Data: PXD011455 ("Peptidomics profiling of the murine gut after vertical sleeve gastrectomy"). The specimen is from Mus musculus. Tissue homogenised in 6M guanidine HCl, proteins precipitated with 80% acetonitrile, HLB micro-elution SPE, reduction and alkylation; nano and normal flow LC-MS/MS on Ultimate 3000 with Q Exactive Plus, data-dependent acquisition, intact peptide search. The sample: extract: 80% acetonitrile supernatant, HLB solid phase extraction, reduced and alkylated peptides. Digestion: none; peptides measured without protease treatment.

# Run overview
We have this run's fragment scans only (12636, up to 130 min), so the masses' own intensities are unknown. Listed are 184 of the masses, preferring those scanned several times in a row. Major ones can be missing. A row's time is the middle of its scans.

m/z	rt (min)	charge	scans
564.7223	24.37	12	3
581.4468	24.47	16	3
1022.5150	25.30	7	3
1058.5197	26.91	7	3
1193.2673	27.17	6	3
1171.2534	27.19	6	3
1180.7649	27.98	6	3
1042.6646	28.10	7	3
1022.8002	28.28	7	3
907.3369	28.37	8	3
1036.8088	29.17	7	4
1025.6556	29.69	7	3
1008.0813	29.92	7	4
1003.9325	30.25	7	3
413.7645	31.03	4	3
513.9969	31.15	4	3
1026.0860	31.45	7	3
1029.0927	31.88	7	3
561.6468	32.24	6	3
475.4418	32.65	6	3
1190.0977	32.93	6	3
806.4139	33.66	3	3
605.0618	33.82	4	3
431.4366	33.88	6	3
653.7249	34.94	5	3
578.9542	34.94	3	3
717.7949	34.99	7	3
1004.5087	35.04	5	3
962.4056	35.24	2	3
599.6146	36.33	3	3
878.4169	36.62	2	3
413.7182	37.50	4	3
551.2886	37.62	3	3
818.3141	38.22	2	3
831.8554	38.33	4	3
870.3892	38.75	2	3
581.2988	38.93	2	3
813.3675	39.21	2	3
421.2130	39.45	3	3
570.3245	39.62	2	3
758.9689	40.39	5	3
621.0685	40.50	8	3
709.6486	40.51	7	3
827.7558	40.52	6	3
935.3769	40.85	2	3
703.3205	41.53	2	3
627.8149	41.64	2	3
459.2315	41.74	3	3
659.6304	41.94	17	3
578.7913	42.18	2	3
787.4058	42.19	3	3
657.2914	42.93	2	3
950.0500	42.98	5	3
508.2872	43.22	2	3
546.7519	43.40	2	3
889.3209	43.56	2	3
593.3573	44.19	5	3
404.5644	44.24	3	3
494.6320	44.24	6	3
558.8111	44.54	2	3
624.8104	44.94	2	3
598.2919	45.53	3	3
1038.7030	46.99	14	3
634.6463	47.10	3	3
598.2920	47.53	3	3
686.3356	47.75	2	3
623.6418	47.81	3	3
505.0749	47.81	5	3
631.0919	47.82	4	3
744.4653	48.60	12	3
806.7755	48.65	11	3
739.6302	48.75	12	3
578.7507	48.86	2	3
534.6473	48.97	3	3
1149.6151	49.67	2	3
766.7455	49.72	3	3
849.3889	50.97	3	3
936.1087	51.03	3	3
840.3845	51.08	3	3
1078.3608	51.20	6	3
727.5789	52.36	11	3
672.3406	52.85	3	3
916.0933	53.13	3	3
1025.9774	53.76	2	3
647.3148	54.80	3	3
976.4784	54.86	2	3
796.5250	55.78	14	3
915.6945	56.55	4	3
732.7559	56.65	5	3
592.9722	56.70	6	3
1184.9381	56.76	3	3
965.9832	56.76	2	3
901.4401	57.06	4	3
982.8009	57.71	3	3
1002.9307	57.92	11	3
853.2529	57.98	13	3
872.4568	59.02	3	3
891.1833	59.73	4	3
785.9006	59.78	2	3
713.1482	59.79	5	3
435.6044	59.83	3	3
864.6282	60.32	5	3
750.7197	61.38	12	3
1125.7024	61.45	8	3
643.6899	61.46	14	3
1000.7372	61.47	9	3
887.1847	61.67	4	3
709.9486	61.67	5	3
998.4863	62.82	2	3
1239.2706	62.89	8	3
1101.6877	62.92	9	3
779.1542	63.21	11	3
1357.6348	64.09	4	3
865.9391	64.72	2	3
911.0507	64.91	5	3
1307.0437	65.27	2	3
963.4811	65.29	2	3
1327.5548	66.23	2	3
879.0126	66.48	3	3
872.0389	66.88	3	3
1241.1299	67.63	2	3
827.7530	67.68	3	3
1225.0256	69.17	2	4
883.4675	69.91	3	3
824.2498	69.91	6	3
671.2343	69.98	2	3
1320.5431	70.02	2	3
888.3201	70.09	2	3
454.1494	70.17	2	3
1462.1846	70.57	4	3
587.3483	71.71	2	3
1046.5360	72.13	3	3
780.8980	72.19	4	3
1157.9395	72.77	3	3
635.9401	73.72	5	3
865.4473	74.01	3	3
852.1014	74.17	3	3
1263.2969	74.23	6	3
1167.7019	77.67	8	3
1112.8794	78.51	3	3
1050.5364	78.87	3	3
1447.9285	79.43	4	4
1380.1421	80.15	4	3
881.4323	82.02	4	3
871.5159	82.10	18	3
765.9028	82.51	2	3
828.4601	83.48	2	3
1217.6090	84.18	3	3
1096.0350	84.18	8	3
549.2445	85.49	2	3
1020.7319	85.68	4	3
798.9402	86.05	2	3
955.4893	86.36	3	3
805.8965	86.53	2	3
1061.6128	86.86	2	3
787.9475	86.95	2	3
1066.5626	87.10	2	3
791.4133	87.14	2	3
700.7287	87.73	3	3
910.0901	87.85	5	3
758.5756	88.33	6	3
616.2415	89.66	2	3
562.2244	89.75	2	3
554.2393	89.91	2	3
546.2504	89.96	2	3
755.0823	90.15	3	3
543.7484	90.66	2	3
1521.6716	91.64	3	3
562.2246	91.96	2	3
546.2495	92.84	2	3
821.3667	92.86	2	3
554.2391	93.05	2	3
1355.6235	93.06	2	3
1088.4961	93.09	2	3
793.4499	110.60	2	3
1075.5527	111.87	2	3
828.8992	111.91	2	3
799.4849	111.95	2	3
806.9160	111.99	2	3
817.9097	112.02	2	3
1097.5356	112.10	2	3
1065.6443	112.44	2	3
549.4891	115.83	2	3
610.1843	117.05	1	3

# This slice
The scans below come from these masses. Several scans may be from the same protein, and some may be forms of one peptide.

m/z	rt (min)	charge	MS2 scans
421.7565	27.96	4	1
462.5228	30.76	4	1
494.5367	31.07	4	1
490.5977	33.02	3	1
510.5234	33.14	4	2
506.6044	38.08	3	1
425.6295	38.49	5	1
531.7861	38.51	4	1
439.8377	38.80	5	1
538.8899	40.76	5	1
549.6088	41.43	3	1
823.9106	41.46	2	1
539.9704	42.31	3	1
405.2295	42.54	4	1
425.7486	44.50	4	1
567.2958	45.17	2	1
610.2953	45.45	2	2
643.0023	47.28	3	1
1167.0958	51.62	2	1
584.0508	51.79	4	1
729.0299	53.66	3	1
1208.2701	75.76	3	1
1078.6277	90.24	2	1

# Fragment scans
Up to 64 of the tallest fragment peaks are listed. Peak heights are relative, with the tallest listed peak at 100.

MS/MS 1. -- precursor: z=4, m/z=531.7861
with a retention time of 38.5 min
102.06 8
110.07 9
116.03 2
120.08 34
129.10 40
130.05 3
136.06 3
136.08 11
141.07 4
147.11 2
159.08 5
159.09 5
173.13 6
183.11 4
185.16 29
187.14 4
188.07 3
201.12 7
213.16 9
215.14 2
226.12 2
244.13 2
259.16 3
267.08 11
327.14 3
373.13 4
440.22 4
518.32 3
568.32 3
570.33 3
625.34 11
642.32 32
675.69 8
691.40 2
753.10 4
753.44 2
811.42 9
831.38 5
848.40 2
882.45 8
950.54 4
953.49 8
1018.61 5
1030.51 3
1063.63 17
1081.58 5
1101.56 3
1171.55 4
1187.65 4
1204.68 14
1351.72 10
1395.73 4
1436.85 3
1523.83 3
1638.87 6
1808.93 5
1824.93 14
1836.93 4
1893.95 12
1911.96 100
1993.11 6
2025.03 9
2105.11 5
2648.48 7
Labelled peaks: y4 (327.14), y5 (440.22), y6 (568.32), y7 (625.34), y8 (811.42), y9 (882.45), y10 (953.49), y11 (1081.58), y14 (1395.73), y15 (1523.83), y16 (1638.87), y18 (1824.93), y19 (1911.96), y20 (2025.03), y20+++ (675.69), b2 (213.16), y19-H2O (1893.95), a2 (185.16), internal-LS-CO (173.13), internal-LS-H2O (183.11), internal-LS (201.12), internal-DK (244.13), Imm-E (102.06), Imm-H (110.07), Imm-W (159.09)
Best match: VLSGEDKSNIKAAWGKIGGHG
Estimated confidence: 99%
Source protein: Hemoglobin subunit alpha (Hba, P01942) (or a close relative)

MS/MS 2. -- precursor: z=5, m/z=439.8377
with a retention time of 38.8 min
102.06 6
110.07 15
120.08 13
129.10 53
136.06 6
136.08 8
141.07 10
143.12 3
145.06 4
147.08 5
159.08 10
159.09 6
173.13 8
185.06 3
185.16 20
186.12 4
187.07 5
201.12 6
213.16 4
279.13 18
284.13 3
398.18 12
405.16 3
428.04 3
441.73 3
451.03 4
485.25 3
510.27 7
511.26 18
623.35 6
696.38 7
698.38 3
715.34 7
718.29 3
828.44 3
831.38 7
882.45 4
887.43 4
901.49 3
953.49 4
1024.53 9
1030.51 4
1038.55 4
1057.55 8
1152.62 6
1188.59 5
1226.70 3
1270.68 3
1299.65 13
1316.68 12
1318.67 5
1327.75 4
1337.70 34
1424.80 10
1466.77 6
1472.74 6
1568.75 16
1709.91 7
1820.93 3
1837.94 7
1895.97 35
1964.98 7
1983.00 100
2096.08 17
Relative to scan 1, this peptide measures about 71.04 Da heavier. The peaks in common include that scan's b2. Shifted by that mass: scan 1's y4 to 398.18 (y5 here), y5 to 511.26 (y6 here), y7 to 696.38 (y8 here), y8 to 882.45 (y9 here), y9 to 953.49 (y10 here).
Labelled peaks: y2 (147.08), y3 (284.13), y5 (398.18), y6 (511.26), y8 (696.38), y9 (882.45), y9++ (441.73), y10 (953.49), y11 (1024.53), y12 (1152.62), y15 (1466.77), y17 (1709.91), y19 (1895.97), y20 (1983.00), y21 (2096.08), b2 (213.16), y18-H2O (1820.93), y20-H2O (1964.98), a2 (185.16), internal-SG (145.06), internal-GE-CO (159.08), internal-LS-CO (173.13), internal-GK (186.12), internal-GE (187.07), internal-LS (201.12), Imm-E (102.06), Imm-H (110.07), Imm-W (159.09)
Best match: VLSGEDKSNIKAAWGKIGGHGA
Estimated confidence: 99%
Source protein: Hemoglobin subunit alpha (Hba, P01942) (or a close relative)

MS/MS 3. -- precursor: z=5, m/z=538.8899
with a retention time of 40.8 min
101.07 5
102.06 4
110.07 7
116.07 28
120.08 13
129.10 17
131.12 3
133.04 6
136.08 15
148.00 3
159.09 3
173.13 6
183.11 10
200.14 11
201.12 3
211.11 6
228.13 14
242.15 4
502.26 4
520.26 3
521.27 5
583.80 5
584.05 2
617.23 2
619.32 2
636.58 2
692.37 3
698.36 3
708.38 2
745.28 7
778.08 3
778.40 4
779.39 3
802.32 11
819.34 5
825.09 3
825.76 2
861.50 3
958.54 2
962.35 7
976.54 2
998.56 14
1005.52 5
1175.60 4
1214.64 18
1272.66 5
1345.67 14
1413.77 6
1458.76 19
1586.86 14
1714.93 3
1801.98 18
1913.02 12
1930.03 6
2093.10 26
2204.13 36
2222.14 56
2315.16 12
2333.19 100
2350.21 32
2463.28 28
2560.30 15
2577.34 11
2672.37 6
Labelled peaks: y7 (861.50), y8 (998.56), y10 (1214.64), y11 (1345.67), y12 (1458.76), y13 (1586.86), y14 (1714.93), y15 (1801.98), y16 (1930.03), y17 (2093.10), y17+++ (698.36), y18 (2222.14), y19 (2350.21), y19++ (1175.60), y20 (2463.28), y21 (2577.34), b2 (228.13), y16-NH3 (1913.02), y18-H2O (2204.13), y19-NH3 (2333.19), y21-NH3 (2560.30), b2-NH3 (211.11), a2 (200.14), internal-LQ (242.15), Imm-Q (101.07), Imm-E (102.06), Imm-H (110.07), Imm-F (120.08), Imm-Y (136.08)
Best match: LNLQEYQSKKLMSEHGVRVQRF
Estimated confidence: 99%
Source protein: Succinate--CoA ligase [GDP-forming] subunit beta, mitochondrial (Suclg2, Q9Z2I8)

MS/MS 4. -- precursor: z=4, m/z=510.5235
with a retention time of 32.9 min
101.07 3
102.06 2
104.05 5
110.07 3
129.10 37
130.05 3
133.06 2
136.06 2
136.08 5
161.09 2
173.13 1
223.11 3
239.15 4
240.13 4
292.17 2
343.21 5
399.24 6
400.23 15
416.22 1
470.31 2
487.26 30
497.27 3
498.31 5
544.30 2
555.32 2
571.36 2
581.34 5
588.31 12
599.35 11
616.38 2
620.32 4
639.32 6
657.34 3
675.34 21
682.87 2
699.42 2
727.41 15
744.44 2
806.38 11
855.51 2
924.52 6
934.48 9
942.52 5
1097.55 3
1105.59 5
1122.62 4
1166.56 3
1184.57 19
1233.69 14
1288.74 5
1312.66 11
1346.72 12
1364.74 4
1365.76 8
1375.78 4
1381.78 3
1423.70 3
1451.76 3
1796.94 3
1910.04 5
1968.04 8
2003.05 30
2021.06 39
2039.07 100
Labelled peaks: y3 (343.21), y4 (400.23), y5 (487.26), y6 (588.31), y7 (675.34), y8 (806.38), y9 (934.48), y10 (1097.55), y11 (1184.57), y12 (1312.66), y16 (1796.94), y17 (1910.04), b1 (130.05), b3 (399.24), b4 (498.31), b5 (599.35), b6 (727.41), b7 (855.51), b8 (942.52), b9 (1105.59), b10 (1233.69), b11 (1364.74), b11++ (682.87), b12 (1451.76), y7-H2O (657.34), y11-H2O (1166.56), y13-NH3 (1423.70), b5-H2O (581.34), b8-H2O (924.52), b9-H2O++ (544.30), b11-H2O (1346.72), a1 (102.06), a4 (470.31), a5 (571.36), a6 (699.42), parent (2039.07), internal-YK (292.17), Imm-M (104.05), Imm-Y (136.08)
Best match: [+42.0106]-SIRVTQKSYKMSTSGPRA
Estimated confidence: 99%
Source protein: Keratin, type II cytoskeletal 8 (Krt8, P11679) (or a close relative)

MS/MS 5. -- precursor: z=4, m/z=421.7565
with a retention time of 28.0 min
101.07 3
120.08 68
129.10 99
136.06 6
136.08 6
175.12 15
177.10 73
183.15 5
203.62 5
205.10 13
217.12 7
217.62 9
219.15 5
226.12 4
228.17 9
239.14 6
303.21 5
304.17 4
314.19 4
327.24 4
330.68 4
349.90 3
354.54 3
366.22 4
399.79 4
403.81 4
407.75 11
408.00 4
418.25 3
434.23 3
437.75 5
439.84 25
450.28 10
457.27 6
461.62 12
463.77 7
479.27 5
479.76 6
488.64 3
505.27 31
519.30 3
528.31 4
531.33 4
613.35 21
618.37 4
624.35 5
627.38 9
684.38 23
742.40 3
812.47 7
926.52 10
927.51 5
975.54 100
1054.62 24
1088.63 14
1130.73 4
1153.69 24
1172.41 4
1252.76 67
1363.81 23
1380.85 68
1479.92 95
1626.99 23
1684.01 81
Labelled peaks: y1 (175.12), y2 (303.21), y3 (450.28), y4 (613.35), y5 (684.38), y6 (812.47), y7 (926.52), y7++ (463.77), y8 (1054.62), y9 (1153.69), y10 (1252.76), y10+++ (418.25), y11 (1380.85), y12 (1479.92), y13 (1626.99), b2 (205.10), b3 (304.17), b5 (531.33), y8-NH3++ (519.30), y10-NH3++ (618.37), a2 (177.10), parent (1684.01), internal-VK (228.17), internal-VKV (327.24), Imm-F (120.08), Imm-Y (136.08)
Best match: GFVKVVKNKAYFKR
Estimated confidence: 99%
Source protein: Large ribosomal subunit protein uL18 (Rpl5, P47962)

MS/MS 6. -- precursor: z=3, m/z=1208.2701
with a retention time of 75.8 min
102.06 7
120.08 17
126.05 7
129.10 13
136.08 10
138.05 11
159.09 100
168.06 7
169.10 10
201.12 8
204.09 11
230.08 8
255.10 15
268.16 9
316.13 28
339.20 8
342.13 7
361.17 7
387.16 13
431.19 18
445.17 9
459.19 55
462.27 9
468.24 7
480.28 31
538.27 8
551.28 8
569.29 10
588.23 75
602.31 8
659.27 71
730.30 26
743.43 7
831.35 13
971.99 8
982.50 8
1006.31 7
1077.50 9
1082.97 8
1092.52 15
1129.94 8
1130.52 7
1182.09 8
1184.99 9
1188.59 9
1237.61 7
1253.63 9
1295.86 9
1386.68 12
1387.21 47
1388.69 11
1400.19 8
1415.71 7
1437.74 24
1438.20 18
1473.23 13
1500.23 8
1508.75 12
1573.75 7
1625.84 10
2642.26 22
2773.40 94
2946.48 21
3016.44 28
Labelled peaks: no assignments
Best match: no confident match

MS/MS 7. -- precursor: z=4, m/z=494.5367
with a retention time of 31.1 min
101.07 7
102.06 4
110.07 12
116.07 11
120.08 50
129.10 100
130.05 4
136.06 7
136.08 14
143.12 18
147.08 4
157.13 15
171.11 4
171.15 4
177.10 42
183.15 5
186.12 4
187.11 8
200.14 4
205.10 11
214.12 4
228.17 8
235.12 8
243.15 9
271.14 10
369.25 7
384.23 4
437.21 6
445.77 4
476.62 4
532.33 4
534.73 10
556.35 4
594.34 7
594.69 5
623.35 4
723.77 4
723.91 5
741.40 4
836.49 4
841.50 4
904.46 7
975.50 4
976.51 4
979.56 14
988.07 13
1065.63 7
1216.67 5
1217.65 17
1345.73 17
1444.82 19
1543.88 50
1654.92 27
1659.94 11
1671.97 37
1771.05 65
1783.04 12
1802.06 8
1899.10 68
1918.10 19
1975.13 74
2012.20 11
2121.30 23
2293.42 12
Relative to scan 5, this peptide measures about 291.12 Da heavier. The peaks in common include that scan's b2. Moved by the same mass: that scan's y2 to 594.34 (y4 here), y3 to 741.40 (y5 here), y4 to 904.46 (y6 here), y5 to 975.50 (y7 here), y7 to 1217.65 (y9 here).
Labelled peaks: y1 (147.08), y4 (594.34), y5 (741.40), y6 (904.46), y7 (975.50), y9 (1217.65), y10 (1345.73), y11 (1444.82), y12 (1543.88), y13 (1671.97), y13++ (836.49), y14 (1771.05), y15 (1918.10), b2 (205.10), y1-NH3 (130.05), y13-NH3 (1654.92), a2 (177.10), parent++ (988.07), parent (1975.13), internal-KA (200.14), internal-VK (228.17), internal-KN (243.15), Imm-Q (101.07), Imm-F (120.08), Imm-Y (136.08)
Best match: GFVKVVKNKAYFKRYQ
Estimated confidence: 99%
Source protein: Large ribosomal subunit protein uL18 (Rpl5, P47962)

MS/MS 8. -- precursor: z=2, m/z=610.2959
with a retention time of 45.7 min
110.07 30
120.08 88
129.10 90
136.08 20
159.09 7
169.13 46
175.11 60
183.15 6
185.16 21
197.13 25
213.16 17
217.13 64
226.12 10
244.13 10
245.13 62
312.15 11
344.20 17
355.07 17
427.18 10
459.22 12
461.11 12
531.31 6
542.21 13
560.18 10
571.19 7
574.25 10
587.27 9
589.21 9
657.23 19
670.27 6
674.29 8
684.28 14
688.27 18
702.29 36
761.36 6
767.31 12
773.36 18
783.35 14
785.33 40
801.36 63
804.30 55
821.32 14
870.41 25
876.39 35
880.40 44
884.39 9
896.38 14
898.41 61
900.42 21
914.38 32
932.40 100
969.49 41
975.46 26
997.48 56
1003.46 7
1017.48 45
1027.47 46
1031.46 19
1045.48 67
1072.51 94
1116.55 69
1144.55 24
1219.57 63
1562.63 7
Labelled peaks: y9 (876.39), y10 (975.46), y11 (1072.51), b2 (245.13), b3 (344.20), b10 (1031.46), b11 (1144.55), a2 (217.13), a11 (1116.55), parent (1219.57), Imm-F (120.08)
Best match: FPVEGASDLDIG
Estimated confidence: 90%
Source protein: Protocadherin alpha 5 (Pcdha5, Q91Y15)
Probably mixed in: FPVDDDDKIVG, charge 2, m/z 610.30; its peaks: y2 (175.11), b4 (459.22), y5 (531.31), b5 (574.25), y7 (761.36), b7 (804.30), b8 (932.40), b9 (1045.48)

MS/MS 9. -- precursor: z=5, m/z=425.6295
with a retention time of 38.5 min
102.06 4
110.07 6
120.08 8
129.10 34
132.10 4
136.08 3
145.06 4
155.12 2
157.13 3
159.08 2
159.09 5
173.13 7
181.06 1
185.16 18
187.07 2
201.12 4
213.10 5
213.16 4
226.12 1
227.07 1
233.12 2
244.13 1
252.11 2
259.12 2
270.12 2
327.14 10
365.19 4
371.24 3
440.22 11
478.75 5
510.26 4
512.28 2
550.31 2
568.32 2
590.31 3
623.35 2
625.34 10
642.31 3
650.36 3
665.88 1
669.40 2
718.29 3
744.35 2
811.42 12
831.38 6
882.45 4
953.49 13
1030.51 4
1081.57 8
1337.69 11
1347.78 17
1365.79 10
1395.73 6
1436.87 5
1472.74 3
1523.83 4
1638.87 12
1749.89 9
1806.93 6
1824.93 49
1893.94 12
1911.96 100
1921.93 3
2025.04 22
Same neutral mass as scan 1, in a different charge state and at about the same time. Recurring here: that scan's y10, y11, y14, y15, y16, y18, y19 and y20.
Labelled peaks: y2 (213.10), y3 (270.12), y4 (327.14), y5 (440.22), y6 (568.32), y7 (625.34), y8 (811.42), y9 (882.45), y10 (953.49), y11 (1081.57), y14 (1395.73), y15 (1523.83), y16 (1638.87), y18 (1824.93), y19 (1911.96), y20 (2025.04), b2 (213.16), b7++ (365.19), y3-H2O (252.11), y17-H2O (1749.89), y18-H2O (1806.93), y19-H2O (1893.94), a2 (185.16), internal-SG (145.06), internal-GE-CO (159.08), internal-LS-CO (173.13), internal-GE (187.07), internal-LS (201.12), internal-DK (244.13), Imm-E (102.06), Imm-H (110.07), Imm-W (159.09)
Best match: VLSGEDKSNIKAAWGKIGGHG
Estimated confidence: 99%
Source protein: Hemoglobin subunit alpha (Hba, P01942) (or a close relative)

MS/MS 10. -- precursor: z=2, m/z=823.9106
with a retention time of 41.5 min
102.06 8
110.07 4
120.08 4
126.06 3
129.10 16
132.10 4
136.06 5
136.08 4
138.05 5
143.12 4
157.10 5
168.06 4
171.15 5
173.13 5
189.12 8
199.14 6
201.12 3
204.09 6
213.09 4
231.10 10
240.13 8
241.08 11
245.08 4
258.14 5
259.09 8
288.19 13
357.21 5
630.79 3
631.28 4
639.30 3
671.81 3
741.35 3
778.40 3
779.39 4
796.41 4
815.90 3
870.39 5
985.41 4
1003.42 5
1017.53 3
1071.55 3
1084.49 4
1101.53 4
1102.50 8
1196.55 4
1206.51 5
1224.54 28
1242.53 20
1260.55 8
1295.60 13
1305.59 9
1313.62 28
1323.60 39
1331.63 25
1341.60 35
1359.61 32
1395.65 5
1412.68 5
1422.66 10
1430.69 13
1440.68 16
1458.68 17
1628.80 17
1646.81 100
Labelled peaks: y1 (132.10), y2 (189.12), y3 (288.19), b2 (259.09), b8 (1003.42), b9 (1102.50), b11 (1260.55), b11++ (630.79), b12 (1359.61), b13 (1458.68), b2-H2O (241.08), b6-H2O (741.35), b7-H2O (870.39), b8-H2O (985.41), b9-H2O (1084.49), b11-H2O (1242.53), b12-H2O (1341.60), b12-NH3++ (671.81), b13-H2O (1440.68), a1 (102.06), a2 (231.10), a12 (1331.63), a13 (1430.69), parent (1646.81), internal-VGT-H2O (240.13), internal-VGT (258.14), internal-VGTV (357.21)
Best match: EEEDKKEDVGTVVGI
Estimated confidence: 99%
Source protein: Endoplasmic reticulum chaperone BiP (Hspa5, P20029)

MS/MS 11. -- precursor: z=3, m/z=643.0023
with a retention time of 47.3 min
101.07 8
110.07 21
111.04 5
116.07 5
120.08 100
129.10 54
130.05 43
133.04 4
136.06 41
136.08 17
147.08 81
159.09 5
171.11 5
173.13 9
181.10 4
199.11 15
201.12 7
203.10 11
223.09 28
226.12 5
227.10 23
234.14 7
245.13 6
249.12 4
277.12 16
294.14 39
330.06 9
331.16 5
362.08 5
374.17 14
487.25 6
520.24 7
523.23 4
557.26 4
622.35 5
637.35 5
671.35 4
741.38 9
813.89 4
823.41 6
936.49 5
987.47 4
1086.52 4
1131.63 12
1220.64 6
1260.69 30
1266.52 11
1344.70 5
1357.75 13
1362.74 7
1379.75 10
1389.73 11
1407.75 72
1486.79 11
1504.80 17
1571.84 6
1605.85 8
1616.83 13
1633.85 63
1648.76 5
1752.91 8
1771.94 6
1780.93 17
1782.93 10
Labelled peaks: y1 (147.08), y2 (294.14), y4 (520.24), b2++ (129.10), b11 (1260.69), b12 (1407.75), b13 (1504.80), b14 (1633.85), b15 (1780.93), y1-NH3 (130.05), y2-NH3 (277.12), b13-H2O (1486.79), b14-NH3 (1616.83), a14 (1605.85), internal-PE-CO (199.11), internal-PE (227.10), internal-FP (245.13), internal-EFP (374.17), Imm-F (120.08)
Best match: KKLTGKDVNFEFPEFQ
Estimated confidence: 90%
Source protein: Small ribosomal subunit protein eS7 (Rps7, P62082)

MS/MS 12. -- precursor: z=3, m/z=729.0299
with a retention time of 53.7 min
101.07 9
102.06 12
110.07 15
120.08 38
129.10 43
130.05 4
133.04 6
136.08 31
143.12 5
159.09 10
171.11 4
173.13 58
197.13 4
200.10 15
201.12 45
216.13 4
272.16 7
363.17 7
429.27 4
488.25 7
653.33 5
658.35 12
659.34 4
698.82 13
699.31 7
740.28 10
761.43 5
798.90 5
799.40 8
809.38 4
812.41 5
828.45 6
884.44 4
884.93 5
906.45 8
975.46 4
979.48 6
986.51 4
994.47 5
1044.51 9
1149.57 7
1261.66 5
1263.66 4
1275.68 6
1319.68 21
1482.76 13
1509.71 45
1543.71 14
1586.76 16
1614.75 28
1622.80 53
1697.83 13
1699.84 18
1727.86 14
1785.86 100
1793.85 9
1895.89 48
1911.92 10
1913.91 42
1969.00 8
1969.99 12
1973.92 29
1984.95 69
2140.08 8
Labelled peaks: y13++ (698.82), y14 (1509.71), y15 (1622.80), y16 (1785.86), y17 (1913.91), y18 (1984.95), b2 (201.12), b3 (272.16), y16-H2O++ (884.44), y16-NH3++ (884.93), y17-H2O (1895.89), b6-H2O (658.35), b6-NH3 (659.34), a2 (173.13), internal-AQ (200.10), internal-AQY (363.17), Imm-E (102.06), Imm-C(cam) (133.04), Imm-Y (136.08)
Best match: SLAQYLINARLSSEKGMGC[+57.0215]S
Estimated confidence: 90%
Source protein: Poly(rC)-binding protein 1 (Pcbp1, P60335)

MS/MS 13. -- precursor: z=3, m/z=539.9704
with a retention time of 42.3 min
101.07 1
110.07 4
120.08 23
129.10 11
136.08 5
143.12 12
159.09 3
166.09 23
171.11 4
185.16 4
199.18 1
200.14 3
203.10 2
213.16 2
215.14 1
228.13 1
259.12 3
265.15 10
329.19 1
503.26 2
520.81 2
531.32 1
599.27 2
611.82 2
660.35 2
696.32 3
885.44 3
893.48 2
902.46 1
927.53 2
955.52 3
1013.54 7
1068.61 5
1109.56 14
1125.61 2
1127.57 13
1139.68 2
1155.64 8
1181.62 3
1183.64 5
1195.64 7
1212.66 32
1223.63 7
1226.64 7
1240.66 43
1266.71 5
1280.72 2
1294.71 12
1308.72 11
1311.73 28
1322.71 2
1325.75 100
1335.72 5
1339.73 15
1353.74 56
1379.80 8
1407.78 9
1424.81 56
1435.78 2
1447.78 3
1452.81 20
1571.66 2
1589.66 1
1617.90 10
Labelled peaks: y1 (166.09), y2 (265.15), y12 (1447.78), b2 (171.11), b8 (885.44), b9 (1013.54), b10 (1127.57), b11 (1240.66), b12 (1353.74), b13 (1452.81), b10-H2O (1109.56), b11-NH3 (1223.63), b11-H2O++ (611.82), b13-NH3 (1435.78), a2 (143.12), a11 (1212.66), a12 (1325.75), a13 (1424.81), parent (1617.90), Imm-F (120.08)
Best match: GLDKREGEKNILVF
Estimated confidence: 99%
Source protein: Endoplasmic reticulum chaperone BiP (Hspa5, P20029)

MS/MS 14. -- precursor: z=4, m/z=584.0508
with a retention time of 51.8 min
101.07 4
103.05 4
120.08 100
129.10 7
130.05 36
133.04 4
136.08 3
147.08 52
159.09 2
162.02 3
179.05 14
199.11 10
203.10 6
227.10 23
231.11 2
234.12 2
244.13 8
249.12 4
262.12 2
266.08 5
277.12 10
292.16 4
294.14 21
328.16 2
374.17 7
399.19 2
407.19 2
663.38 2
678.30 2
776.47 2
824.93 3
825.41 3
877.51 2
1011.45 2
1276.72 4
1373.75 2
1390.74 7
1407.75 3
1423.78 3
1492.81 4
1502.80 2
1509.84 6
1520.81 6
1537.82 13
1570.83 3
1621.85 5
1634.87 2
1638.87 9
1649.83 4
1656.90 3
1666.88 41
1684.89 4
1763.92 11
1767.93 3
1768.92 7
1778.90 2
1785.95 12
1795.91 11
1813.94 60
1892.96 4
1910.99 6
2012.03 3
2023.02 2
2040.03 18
Compared with scan 11, this peptide measures about 406.19 Da heavier. Recurring here: that scan's y1 and y2. Shifted by that mass: scan 11's b11 to 1666.88 (b15 here), b12 to 1813.94 (b16 here), b13 to 1910.99 (b17 here), b14 to 2040.03 (b18 here).
Labelled peaks: y1 (147.08), y2 (294.14), b3 (244.13), b4 (407.19), b6 (663.38), b7 (776.47), b8 (877.51), b12 (1276.72), b14 (1537.82), b15 (1666.88), b16 (1813.94), b17 (1910.99), b18 (2040.03), y1-NH3 (130.05), y2-NH3 (277.12), b13-NH3 (1373.75), b14-NH3 (1520.81), b15-NH3 (1649.83), b15-H2O++ (824.93), b16-H2O (1795.91), b17-H2O (1892.96), b18-NH3 (2023.02), a14 (1509.84), a15 (1638.87), a16 (1785.95), a18 (2012.03), internal-PE-CO (199.11), internal-PE (227.10), internal-NF-CO (234.12), internal-NF (262.12), internal-YK (292.16), internal-EFP (374.17), Imm-Q (101.07), Imm-F (120.08), Imm-Y (136.08)
Best match: SGVYKKLTGKDVNFEFPEFQ
Estimated confidence: 99%
Source protein: Small ribosomal subunit protein eS7 (Rps7, P62082)

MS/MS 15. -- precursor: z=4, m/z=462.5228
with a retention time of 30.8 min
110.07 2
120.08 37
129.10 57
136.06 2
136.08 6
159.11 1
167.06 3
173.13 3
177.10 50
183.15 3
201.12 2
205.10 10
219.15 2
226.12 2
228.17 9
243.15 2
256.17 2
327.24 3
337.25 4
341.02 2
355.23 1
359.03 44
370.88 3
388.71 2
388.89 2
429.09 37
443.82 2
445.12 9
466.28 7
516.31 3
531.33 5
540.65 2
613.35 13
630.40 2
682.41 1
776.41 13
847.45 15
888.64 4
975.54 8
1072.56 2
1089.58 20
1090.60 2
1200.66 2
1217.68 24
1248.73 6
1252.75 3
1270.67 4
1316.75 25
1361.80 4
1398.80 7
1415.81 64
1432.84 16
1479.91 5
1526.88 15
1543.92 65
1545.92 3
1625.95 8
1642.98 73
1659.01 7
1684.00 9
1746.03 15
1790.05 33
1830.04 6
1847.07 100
Against scan 7, the neutral mass is about 128.06 Da lighter. Shared peaks include that scan's b2. Moved by the same mass: scan 7's y4 to 466.28 (y3 here), y5 to 613.35 (y4 here), y6 to 776.41 (y5 here), y7 to 847.45 (y6 here), y9 to 1089.58 (y8 here).
Labelled peaks: y3 (466.28), y4 (613.35), y5 (776.41), y5++ (388.71), y6 (847.45), y7 (975.54), y8 (1089.58), y9 (1217.68), y10 (1316.75), y11 (1415.81), y12 (1543.92), y13 (1642.98), y14 (1790.05), b2 (205.10), b5 (531.33), b6 (630.40), y8-NH3 (1072.56), y9-NH3 (1200.66), y11-NH3 (1398.80), y12-NH3 (1526.88), y13-NH3 (1625.95), a2 (177.10), parent (1847.07), internal-VK (228.17), internal-KN (243.15), internal-VKV (327.24), Imm-F (120.08), Imm-Y (136.08)
Best match: GFVKVVKNKAYFKRY
Estimated confidence: 99%
Source protein: Large ribosomal subunit protein uL18 (Rpl5, P47962)
Probably mixed in: VSLLALYKGKKERPRS, charge 4, m/z 462.03; its peaks: y10 (1248.73), y11 (1361.80), y12 (1432.84), y13 (1545.92), y14 (1659.01), y15 (1746.03)

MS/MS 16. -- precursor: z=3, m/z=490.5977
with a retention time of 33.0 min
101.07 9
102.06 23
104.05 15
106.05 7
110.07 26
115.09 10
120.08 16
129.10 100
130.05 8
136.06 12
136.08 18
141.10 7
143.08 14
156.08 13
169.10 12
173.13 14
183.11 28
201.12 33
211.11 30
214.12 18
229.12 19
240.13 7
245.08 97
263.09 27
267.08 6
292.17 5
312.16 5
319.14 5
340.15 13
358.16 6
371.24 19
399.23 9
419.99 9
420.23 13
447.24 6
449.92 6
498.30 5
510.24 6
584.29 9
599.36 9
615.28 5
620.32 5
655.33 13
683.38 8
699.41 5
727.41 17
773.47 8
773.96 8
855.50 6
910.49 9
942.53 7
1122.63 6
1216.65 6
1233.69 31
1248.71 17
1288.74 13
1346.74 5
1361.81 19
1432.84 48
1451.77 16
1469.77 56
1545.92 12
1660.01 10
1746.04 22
Compared with scan 4, this peptide measures about 569.29 Da lighter. The peaks in common include scan 4's b1, b3, b4, b5, b6, b7, b8 and b10. Moved by the same mass: that scan's y7 to 106.05 (y1 here), y11 to 615.28 (y5 here).
Labelled peaks: y1 (106.05), y5 (615.28), b1 (130.05), b3 (399.23), b4 (498.30), b5 (599.36), b6 (727.41), b7 (855.50), b8 (942.53), b10 (1233.69), y4-H2O (510.24), b10-NH3 (1216.65), b11-H2O (1346.74), a1 (102.06), a3 (371.24), a6 (699.41), parent (1469.77), Imm-Q (101.07), Imm-M (104.05), Imm-Y (136.08)
Best match: [+42.0106]-SIRVTQKSYKMS
Estimated confidence: 99%
Source protein: Keratin, type II cytoskeletal 8 (Krt8, P11679) (or a close relative)

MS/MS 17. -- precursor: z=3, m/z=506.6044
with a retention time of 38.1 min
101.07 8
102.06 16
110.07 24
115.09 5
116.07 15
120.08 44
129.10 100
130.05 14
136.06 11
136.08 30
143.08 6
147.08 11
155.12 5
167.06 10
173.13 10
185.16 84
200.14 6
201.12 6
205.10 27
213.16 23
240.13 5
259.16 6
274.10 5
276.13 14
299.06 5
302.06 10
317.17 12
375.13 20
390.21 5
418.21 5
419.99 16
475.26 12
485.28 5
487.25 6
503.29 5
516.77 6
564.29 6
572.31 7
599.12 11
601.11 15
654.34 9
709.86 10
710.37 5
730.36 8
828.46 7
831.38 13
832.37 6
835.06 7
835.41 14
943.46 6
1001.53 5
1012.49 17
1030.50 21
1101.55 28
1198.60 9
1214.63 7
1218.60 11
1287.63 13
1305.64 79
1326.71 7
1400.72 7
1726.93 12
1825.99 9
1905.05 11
Against scan 9, this peptide measures about 606.32 Da lighter. Recurring here: that scan's b2. Shifted by that mass: that scan's y8 to 205.10 (y1 here), y9 to 276.13 (y2 here), y18 to 1218.60 (y11 here), y19 to 1305.64 (y12 here).
Labelled peaks: y1 (205.10), y2 (276.13), y4 (475.26), y9++ (516.77), y11 (1218.60), y12 (1305.64), y13++ (709.86), b2 (213.16), y12-H2O (1287.63), y13-H2O (1400.72), a2 (185.16), internal-SGE (274.10), Imm-E (102.06)
Best match: VLSGEDKSNIKAAW
Estimated confidence: 99%
Source protein: Hemoglobin subunit alpha (Hba, P01942) (or a close relative)

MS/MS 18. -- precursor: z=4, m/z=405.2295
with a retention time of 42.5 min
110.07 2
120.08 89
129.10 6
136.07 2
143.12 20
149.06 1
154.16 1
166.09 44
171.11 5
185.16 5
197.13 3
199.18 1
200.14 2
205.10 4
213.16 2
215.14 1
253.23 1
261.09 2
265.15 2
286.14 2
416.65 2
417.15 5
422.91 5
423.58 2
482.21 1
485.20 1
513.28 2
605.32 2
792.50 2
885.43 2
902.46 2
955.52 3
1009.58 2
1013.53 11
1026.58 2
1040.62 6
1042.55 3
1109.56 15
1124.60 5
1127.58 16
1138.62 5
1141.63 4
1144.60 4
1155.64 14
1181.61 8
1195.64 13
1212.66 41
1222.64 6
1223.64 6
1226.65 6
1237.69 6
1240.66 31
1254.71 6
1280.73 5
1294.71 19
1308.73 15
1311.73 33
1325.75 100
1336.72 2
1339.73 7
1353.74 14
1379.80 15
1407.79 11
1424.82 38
Same neutral mass as scan 13, at another charge and at about the same time. Recurring here: scan 13's b2, b8, b9, b10, b11, b12, y1 and y2.
Labelled peaks: y1 (166.09), y2 (265.15), b2 (171.11), b3 (286.14), b8 (885.43), b9 (1013.53), b10 (1127.58), b11 (1240.66), b12 (1353.74), b10-H2O (1109.56), b11-NH3 (1223.64), b12-NH3 (1336.72), a2 (143.12), a11 (1212.66), a12 (1325.75), Imm-F (120.08)
Best match: GLDKREGEKNILVF
Estimated confidence: 99%
Source protein: Endoplasmic reticulum chaperone BiP (Hspa5, P20029)

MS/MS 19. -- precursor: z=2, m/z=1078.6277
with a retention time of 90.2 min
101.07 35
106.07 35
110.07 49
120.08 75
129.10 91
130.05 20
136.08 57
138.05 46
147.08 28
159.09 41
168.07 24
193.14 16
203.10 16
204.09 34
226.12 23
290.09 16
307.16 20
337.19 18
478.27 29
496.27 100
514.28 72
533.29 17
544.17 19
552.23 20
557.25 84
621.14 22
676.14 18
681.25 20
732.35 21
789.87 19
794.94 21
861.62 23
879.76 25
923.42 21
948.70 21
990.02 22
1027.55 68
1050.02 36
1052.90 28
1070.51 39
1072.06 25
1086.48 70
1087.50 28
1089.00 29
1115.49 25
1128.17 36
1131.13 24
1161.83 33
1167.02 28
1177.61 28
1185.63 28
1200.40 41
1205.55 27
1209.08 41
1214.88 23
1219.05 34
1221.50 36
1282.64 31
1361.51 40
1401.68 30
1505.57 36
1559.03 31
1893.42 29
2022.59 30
Labelled peaks: no assignments
Best match: no reliable match

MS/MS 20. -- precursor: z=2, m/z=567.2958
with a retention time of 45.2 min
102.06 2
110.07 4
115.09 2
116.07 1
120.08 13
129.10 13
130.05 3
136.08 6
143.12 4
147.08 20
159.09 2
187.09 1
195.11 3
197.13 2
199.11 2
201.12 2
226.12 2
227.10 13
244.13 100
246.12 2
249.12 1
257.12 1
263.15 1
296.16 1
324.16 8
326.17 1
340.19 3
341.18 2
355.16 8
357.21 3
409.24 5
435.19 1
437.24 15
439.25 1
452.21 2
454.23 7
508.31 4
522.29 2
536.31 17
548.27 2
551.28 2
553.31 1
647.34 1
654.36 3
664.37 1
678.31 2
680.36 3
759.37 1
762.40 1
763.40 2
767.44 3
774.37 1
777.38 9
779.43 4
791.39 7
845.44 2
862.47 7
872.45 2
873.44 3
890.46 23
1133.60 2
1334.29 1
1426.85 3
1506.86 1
Labelled peaks: y1 (147.08), y2 (244.13), y3 (357.21), y6 (680.36), b2 (197.13), b3 (326.17), b4 (454.23), b5 (551.28), b7 (777.38), b8 (890.46), y1-NH3 (130.05), y2-H2O (226.12), y2-NH3 (227.10), y3-NH3 (340.19), y7-NH3 (791.39), b8-H2O (872.45), b8-NH3 (873.44), a8 (862.47), internal-PP (195.11), internal-PPE (324.16), internal-PEQ (355.16), internal-PPEL (437.24), internal-PEQP (452.21), internal-PEQPPE (678.31), Imm-E (102.06)
Best match: VPEQPPELPQ
Estimated confidence: 99%
Source protein: Nucleobindin-1 (Nucb1, Q02819)

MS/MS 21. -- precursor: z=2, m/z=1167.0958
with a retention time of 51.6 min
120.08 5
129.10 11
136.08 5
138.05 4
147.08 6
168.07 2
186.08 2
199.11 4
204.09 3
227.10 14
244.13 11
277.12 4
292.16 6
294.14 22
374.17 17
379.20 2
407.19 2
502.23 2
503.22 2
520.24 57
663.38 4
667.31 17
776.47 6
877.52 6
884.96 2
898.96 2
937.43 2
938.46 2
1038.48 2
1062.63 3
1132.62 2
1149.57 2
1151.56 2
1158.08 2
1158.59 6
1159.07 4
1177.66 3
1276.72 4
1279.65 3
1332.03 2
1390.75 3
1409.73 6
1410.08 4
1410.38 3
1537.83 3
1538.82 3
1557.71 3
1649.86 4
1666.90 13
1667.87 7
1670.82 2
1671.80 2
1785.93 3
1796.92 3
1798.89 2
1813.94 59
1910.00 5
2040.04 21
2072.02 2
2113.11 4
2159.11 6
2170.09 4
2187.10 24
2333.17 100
The same neutral mass as scan 14, at another charge and at about the same time. The peaks in common include scan 14's b7, b8, b12, b14, b16, b18, y1 and y2.
Labelled peaks: y1 (147.08), y2 (294.14), y4 (520.24), y5 (667.31), y13 (1557.71), y15 (1798.89), b3 (244.13), b4 (407.19), b6 (663.38), b7 (776.47), b8 (877.52), b10 (1062.63), b11 (1177.66), b12 (1276.72), b13 (1390.75), b14 (1537.83), b16 (1813.94), b18 (2040.04), b19 (2187.10), y2-NH3 (277.12), y4-H2O (502.23), b15-NH3 (1649.86), b16-NH3 (1796.92), b16-NH3++ (898.96), b19-NH3 (2170.09), a4 (379.20), a19 (2159.11), parent-H2O++ (1158.08), parent-NH3++ (1158.59), parent (2333.17), internal-PE-CO (199.11), internal-PE (227.10), internal-YK (292.16), internal-EFP (374.17), Imm-F (120.08), Imm-Y (136.08)
Best match: SGVYKKLTGKDVNFEFPEFQ
Estimated confidence: 99%
Source protein: Small ribosomal subunit protein eS7 (Rps7, P62082)

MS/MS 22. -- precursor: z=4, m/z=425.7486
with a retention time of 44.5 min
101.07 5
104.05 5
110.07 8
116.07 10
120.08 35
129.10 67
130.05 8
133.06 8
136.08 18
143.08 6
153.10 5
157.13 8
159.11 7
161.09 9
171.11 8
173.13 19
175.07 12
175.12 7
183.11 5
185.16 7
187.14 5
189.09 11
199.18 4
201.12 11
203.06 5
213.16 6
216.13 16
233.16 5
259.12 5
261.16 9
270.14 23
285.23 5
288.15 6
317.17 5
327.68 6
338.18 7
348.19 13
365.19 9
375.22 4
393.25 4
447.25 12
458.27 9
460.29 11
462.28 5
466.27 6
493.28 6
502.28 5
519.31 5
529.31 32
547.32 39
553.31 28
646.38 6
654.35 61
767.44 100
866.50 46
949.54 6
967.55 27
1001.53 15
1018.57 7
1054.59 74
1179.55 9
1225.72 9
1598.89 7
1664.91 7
Labelled peaks: y1 (175.12), y2 (338.18), y3 (466.27), y4 (553.31), y5 (654.35), y5++ (327.68), y6 (767.44), y7 (866.50), y8 (967.55), y9 (1054.59), b4 (460.29), b5 (547.32), b6 (646.38), y6-H2O++ (375.22), y8-H2O (949.54), b5-H2O (529.31), internal-ST-CO (161.09), internal-TV-CO (173.13), internal-TV-H2O (183.11), internal-VL-CO (185.16), internal-ST (189.09), internal-TV (201.12), internal-VL (213.16), internal-SK (216.13), internal-FL-CO (233.16), internal-FL (261.16), internal-VST-H2O (270.14), internal-VST (288.15), Imm-F (120.08), Imm-Y (136.08)
Best match: KFLASVSTVLTSKYR
Estimated confidence: 50%
Runners-up: KFIASVSTVLTSKYR (prob. 50%)
Source protein: Hemoglobin subunit alpha (Hba, P01942) (or a close relative)

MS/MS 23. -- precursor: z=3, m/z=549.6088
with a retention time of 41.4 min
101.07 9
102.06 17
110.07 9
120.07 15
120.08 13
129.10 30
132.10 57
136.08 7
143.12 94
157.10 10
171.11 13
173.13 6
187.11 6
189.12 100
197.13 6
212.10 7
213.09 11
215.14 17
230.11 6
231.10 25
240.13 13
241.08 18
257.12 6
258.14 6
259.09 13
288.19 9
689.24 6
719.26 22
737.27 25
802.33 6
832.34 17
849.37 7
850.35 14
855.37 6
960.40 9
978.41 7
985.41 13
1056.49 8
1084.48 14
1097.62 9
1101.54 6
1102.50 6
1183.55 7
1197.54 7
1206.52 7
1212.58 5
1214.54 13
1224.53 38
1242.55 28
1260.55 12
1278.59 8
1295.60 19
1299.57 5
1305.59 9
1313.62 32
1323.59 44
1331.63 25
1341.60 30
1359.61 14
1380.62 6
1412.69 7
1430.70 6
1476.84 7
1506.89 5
The same neutral mass as scan 10, at another charge and at about the same time. Shared peaks include scan 10's b2, b11, b12, y1, y2 and y3.
Labelled peaks: y1 (132.10), y2 (189.12), y3 (288.19), b2 (259.09), b11 (1260.55), b12 (1359.61), y2-H2O (171.11), b2-H2O (241.08), b8-H2O (985.41), b9-H2O (1084.48), b11-H2O (1242.55), b12-H2O (1341.60), a1 (102.06), a2 (231.10), a12 (1331.63), internal-VGT-H2O (240.13), internal-VGT (258.14)
Best match: EEEDKKEDVGTVVGI
Estimated confidence: 90%
Source protein: Endoplasmic reticulum chaperone BiP (Hspa5, P20029)

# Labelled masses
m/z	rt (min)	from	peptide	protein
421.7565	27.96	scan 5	GFVKVVKNKAYFKR	Rpl5
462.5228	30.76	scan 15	GFVKVVKNKAYFKRY	Rpl5
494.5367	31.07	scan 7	GFVKVVKNKAYFKRYQ	Rpl5
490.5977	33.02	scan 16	[+42.0106]-SIRVTQKSYKMS	Krt8 (or a close relative)
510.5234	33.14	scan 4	[+42.0106]-SIRVTQKSYKMSTSGPRA	Krt8 (or a close relative)
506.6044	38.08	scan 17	VLSGEDKSNIKAAW	Hba (or a close relative)
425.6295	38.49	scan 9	VLSGEDKSNIKAAWGKIGGHG	Hba (or a close relative)
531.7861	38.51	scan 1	VLSGEDKSNIKAAWGKIGGHG	Hba (or a close relative)
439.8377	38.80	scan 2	VLSGEDKSNIKAAWGKIGGHGA	Hba (or a close relative)
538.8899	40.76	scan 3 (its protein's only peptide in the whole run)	LNLQEYQSKKLMSEHGVRVQRF	Suclg2 (rests on one peptide)
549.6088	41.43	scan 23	EEEDKKEDVGTVVGI	Hspa5
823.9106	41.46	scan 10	EEEDKKEDVGTVVGI	Hspa5
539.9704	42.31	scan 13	GLDKREGEKNILVF	Hspa5
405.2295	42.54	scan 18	GLDKREGEKNILVF	Hspa5
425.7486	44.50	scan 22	KFLASVSTVLTSKYR (I or L uncertain)	Hba (or a close relative)
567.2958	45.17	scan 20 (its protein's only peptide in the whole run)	VPEQPPELPQ	Nucb1 (rests on one peptide)
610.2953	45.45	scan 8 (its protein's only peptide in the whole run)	FPVEGASDLDIG	Pcdha5 (rests on one peptide)
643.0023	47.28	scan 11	KKLTGKDVNFEFPEFQ	Rps7
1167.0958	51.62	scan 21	SGVYKKLTGKDVNFEFPEFQ	Rps7
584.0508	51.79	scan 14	SGVYKKLTGKDVNFEFPEFQ	Rps7
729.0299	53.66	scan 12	SLAQYLINARLSSEKGMGC[+57.0215]S	Pcbp1
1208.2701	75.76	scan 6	unassigned	-
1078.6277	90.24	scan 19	unassigned	-

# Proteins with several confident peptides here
- Scans 1, 2, 9, 17 and 22: 4 peptides of Hemoglobin subunit alpha (Hba, P01942). These scans cover residues 2-23 and 128-142 of its 142 residues.
- Scans 4 and 16: 2 peptides of Keratin, type II cytoskeletal 8 (Krt8, P11679). These scans cover residues 2-19 of its 490 residues.
- Scans 5, 7 and 15: 3 peptides of Large ribosomal subunit protein uL18 (Rpl5, P47962). These scans cover residues 2-17 of its 297 residues.
- Scans 10, 13, 18 and 23: 2 peptides of Endoplasmic reticulum chaperone BiP (Hspa5, P20029). These scans cover residues 20-34 and 211-224 of its 655 residues.
- Scans 11, 14 and 21: 2 peptides of Small ribosomal subunit protein eS7 (Rps7, P62082). These scans cover residues 174-193 of its 194 residues.